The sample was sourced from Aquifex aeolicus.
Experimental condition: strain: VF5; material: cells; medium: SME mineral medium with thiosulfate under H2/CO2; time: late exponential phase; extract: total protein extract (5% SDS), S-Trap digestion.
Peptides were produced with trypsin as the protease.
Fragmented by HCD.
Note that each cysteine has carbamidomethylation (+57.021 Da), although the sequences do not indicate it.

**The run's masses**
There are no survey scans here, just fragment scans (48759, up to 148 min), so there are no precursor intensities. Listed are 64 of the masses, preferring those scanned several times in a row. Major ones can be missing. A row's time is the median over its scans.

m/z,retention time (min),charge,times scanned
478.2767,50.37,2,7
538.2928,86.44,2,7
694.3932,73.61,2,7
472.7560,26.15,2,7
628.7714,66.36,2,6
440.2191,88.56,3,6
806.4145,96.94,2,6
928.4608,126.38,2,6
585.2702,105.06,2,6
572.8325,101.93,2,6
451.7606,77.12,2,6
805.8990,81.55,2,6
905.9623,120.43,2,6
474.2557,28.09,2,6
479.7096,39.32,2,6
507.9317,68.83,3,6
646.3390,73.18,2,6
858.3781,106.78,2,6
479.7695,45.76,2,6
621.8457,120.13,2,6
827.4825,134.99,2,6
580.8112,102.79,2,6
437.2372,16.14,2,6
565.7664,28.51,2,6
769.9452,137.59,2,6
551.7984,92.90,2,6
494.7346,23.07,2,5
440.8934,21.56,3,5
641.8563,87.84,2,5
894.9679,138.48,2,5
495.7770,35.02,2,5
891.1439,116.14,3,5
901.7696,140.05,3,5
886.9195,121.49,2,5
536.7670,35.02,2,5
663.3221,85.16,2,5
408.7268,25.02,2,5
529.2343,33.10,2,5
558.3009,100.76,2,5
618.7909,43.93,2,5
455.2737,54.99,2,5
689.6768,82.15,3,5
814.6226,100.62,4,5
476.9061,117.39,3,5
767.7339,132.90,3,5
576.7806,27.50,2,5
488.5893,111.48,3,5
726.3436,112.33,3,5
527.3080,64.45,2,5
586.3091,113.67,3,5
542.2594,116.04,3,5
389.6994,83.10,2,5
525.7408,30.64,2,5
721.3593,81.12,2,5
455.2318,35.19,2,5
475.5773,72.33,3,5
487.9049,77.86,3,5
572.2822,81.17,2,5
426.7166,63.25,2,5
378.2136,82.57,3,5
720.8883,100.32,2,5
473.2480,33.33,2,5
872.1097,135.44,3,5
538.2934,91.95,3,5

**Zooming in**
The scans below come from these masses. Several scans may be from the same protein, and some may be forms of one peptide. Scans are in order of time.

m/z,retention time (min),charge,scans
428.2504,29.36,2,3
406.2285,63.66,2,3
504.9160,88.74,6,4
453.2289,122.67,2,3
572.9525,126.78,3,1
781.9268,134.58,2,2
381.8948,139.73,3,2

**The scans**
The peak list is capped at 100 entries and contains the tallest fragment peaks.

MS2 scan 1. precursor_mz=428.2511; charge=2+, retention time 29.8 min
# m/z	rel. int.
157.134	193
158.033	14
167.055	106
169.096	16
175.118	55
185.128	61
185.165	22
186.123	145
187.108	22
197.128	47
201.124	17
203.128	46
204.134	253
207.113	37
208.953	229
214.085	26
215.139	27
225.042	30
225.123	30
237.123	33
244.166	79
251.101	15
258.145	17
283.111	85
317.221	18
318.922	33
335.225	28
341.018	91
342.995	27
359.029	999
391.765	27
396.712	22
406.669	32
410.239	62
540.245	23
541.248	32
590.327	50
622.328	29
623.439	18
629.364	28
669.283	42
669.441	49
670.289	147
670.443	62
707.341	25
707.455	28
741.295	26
Sequence: unassigned

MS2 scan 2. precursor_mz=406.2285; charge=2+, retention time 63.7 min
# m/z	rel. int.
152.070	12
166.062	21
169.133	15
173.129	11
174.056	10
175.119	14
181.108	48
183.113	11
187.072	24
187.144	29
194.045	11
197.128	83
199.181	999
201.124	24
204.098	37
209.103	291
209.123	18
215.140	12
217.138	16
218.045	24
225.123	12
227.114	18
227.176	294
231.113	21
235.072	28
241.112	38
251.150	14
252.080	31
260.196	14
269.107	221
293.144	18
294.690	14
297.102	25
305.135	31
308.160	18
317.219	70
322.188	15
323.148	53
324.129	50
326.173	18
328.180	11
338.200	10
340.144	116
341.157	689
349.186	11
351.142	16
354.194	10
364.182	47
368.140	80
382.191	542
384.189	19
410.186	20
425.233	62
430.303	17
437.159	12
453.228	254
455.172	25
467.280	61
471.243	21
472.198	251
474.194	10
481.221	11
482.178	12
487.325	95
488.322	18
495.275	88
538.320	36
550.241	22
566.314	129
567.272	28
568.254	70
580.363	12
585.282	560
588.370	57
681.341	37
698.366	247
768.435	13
Sequence: no peptide assigned

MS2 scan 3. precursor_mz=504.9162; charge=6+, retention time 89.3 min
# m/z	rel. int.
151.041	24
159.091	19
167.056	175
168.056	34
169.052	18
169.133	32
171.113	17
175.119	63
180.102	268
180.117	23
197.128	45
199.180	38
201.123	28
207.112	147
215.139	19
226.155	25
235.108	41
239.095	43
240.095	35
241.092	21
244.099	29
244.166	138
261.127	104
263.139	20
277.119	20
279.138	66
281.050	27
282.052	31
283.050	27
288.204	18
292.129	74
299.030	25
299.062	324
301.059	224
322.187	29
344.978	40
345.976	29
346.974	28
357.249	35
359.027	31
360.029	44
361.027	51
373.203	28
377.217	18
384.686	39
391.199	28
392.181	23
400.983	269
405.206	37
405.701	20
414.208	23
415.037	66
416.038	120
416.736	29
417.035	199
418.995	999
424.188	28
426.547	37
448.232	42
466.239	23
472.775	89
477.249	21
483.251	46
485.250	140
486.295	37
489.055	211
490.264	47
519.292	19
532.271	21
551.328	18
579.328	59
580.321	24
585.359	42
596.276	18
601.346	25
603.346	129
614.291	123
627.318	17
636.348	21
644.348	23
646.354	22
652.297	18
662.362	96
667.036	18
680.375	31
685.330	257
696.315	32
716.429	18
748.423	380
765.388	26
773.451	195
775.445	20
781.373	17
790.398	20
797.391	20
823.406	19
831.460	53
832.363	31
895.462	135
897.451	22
Sequence: not identified

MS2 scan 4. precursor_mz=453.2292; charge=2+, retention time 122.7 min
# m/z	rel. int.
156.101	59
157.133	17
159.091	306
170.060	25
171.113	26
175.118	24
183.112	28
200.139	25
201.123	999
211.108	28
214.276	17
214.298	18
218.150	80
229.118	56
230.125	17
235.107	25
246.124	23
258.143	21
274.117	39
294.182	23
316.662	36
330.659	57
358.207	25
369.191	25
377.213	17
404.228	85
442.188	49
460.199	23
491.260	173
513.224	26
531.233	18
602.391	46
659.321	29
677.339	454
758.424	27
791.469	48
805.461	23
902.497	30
Sequence: DIWSWAK, confident, 98%
From: Putative sulfur carrier protein aq_1421 (aq_1421, O67415)
Assignments: 218.15 y2+; 404.23 y3+; 491.26 y4+; 677.34 y5+; 229.12 b2+; 200.14 y2-H2O+; 330.66 y5-NH3++; 211.11 b2-H2O+; 201.12 a2+; 246.12 int(WS-CO); 274.12 int(WS); 442.19 int(WSW-H2O); 460.20 int(WSW); 531.23 int(WSWA); 159.09 imm. W

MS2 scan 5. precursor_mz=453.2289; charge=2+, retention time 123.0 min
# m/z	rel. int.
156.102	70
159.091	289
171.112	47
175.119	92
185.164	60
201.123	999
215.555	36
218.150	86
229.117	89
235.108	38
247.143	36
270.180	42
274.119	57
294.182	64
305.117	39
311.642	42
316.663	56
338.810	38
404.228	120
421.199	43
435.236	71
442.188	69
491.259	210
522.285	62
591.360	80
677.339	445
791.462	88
Same precursor as scan 4 and at about the same time. Recurring here: scan 4's b2+, y2+, y3+, y4+ and y5+.
Sequence: DIWSWAK, confident, 98%
From: Putative sulfur carrier protein aq_1421 (aq_1421, O67415)
Assignments: 218.15 y2+; 404.23 y3+; 491.26 y4+; 677.34 y5+; 229.12 b2+; 201.12 a2+; 274.12 int(WS); 159.09 imm. W

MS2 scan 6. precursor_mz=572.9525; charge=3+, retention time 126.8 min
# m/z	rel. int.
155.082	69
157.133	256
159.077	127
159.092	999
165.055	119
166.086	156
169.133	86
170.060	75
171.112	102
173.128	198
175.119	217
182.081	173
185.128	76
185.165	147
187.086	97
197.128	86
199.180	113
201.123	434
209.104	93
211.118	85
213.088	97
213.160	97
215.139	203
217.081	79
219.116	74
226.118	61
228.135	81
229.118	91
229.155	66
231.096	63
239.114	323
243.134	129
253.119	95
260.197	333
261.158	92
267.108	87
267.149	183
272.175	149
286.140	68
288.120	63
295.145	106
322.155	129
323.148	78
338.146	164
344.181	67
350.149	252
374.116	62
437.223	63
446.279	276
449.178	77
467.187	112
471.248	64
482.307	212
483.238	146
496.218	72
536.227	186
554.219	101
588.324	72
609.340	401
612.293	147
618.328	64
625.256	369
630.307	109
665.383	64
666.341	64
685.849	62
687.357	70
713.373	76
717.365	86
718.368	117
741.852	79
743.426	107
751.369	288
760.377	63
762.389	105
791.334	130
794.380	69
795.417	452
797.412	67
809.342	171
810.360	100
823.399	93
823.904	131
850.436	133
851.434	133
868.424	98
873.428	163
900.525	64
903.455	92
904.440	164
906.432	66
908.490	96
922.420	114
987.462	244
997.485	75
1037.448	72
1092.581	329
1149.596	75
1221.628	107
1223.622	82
Sequence: ASEAHEPSLWYWIK, confident, 99%
From: Putative sulfur carrier protein aq_1421 (aq_1421, O67415)
Assignments: 260.20 y2+; 446.28 y3+; 609.34 y4+; 795.42 y5+; 908.49 y6+; 1092.58 y8+; 1221.63 y9+; 823.40 y13++; 159.08 b2+; 288.12 b3+; 496.22 b5+; 625.26 b6+; 809.34 b8+; 922.42 b9+; 791.33 b8-H2O+; 338.15 int(EAH); 467.19 int(EAHE); 536.23 int(WYW); 159.09 imm. W; 823.90 y13++ 13C

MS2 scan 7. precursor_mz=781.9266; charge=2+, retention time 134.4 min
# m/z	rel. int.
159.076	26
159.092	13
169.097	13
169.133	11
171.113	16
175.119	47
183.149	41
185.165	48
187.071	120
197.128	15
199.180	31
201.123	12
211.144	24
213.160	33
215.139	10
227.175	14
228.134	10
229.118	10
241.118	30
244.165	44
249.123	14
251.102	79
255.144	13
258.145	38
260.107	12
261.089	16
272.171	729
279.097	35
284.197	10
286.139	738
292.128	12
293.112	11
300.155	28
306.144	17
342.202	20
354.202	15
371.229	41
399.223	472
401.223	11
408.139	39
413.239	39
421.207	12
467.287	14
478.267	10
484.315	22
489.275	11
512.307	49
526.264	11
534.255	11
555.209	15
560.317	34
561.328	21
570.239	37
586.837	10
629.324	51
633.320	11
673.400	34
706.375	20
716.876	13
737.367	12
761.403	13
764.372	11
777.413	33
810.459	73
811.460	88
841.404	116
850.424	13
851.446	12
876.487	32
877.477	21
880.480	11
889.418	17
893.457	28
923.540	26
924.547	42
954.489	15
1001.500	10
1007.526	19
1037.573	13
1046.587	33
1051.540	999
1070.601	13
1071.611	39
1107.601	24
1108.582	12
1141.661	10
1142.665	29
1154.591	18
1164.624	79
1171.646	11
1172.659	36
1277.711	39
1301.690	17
Sequence: DAVLIPIPDEIDPR, confident, 99%
From: Putative sulfur carrier protein aq_1421 (aq_1421, O67415)
Assignments: 175.12 y1+; 272.17 y2+; 629.32 y5+; 841.40 y7+; 421.21 y7++; 954.49 y8+; 1051.54 y9+; 1164.62 y10+; 1277.71 y11+; 187.07 b2+; 286.14 b3+; 399.22 b4+; 512.31 b5+; 255.14 y2-NH3+; 159.08 a2+; 258.15 a3+; 371.23 a4+; 484.32 a5+; 171.11 int(AV); 183.15 int(IP-CO); 185.17 int(VL-CO); 199.18 int(LI-CO); 201.12 int(ID-CO); 211.14 int(IP); 213.16 int(VL); 227.18 int(LI); 229.12 int(ID); 284.20 int(AVL); 570.24 int(PDEID)
Looks chimeric with: DYEFMVAYEGLPK, 2+, precursor 781.37. Ions: 244.17 y2+; 279.10 b2+; 408.14 b3+; 555.21 b4+; 706.38 y6+; 777.41 y7+; 876.49 y8+; 1007.53 y9+; 1154.59 y10+

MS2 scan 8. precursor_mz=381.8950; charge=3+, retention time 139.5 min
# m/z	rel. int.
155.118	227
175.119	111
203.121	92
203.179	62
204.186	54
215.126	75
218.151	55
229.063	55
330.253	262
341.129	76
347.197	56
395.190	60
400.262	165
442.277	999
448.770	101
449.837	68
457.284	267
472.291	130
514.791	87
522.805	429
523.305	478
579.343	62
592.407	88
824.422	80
Sequence: not identified

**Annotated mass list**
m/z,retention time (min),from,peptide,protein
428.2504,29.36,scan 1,unassigned,-
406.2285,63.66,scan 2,unassigned,-
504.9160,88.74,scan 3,unassigned,-
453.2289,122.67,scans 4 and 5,DIWSWAK,aq_1421
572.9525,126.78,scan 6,ASEAHEPSLWYWIK,aq_1421
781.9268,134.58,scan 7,DAVLIPIPDEIDPR,aq_1421
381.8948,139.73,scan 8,unassigned,-

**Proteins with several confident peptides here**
- Scans 4, 5, 6 and 7: 3 peptides of Putative sulfur carrier protein aq_1421 (aq_1421, O67415). These scans cover residues 49-55, 78-91 and 141-154 of its 197 residues.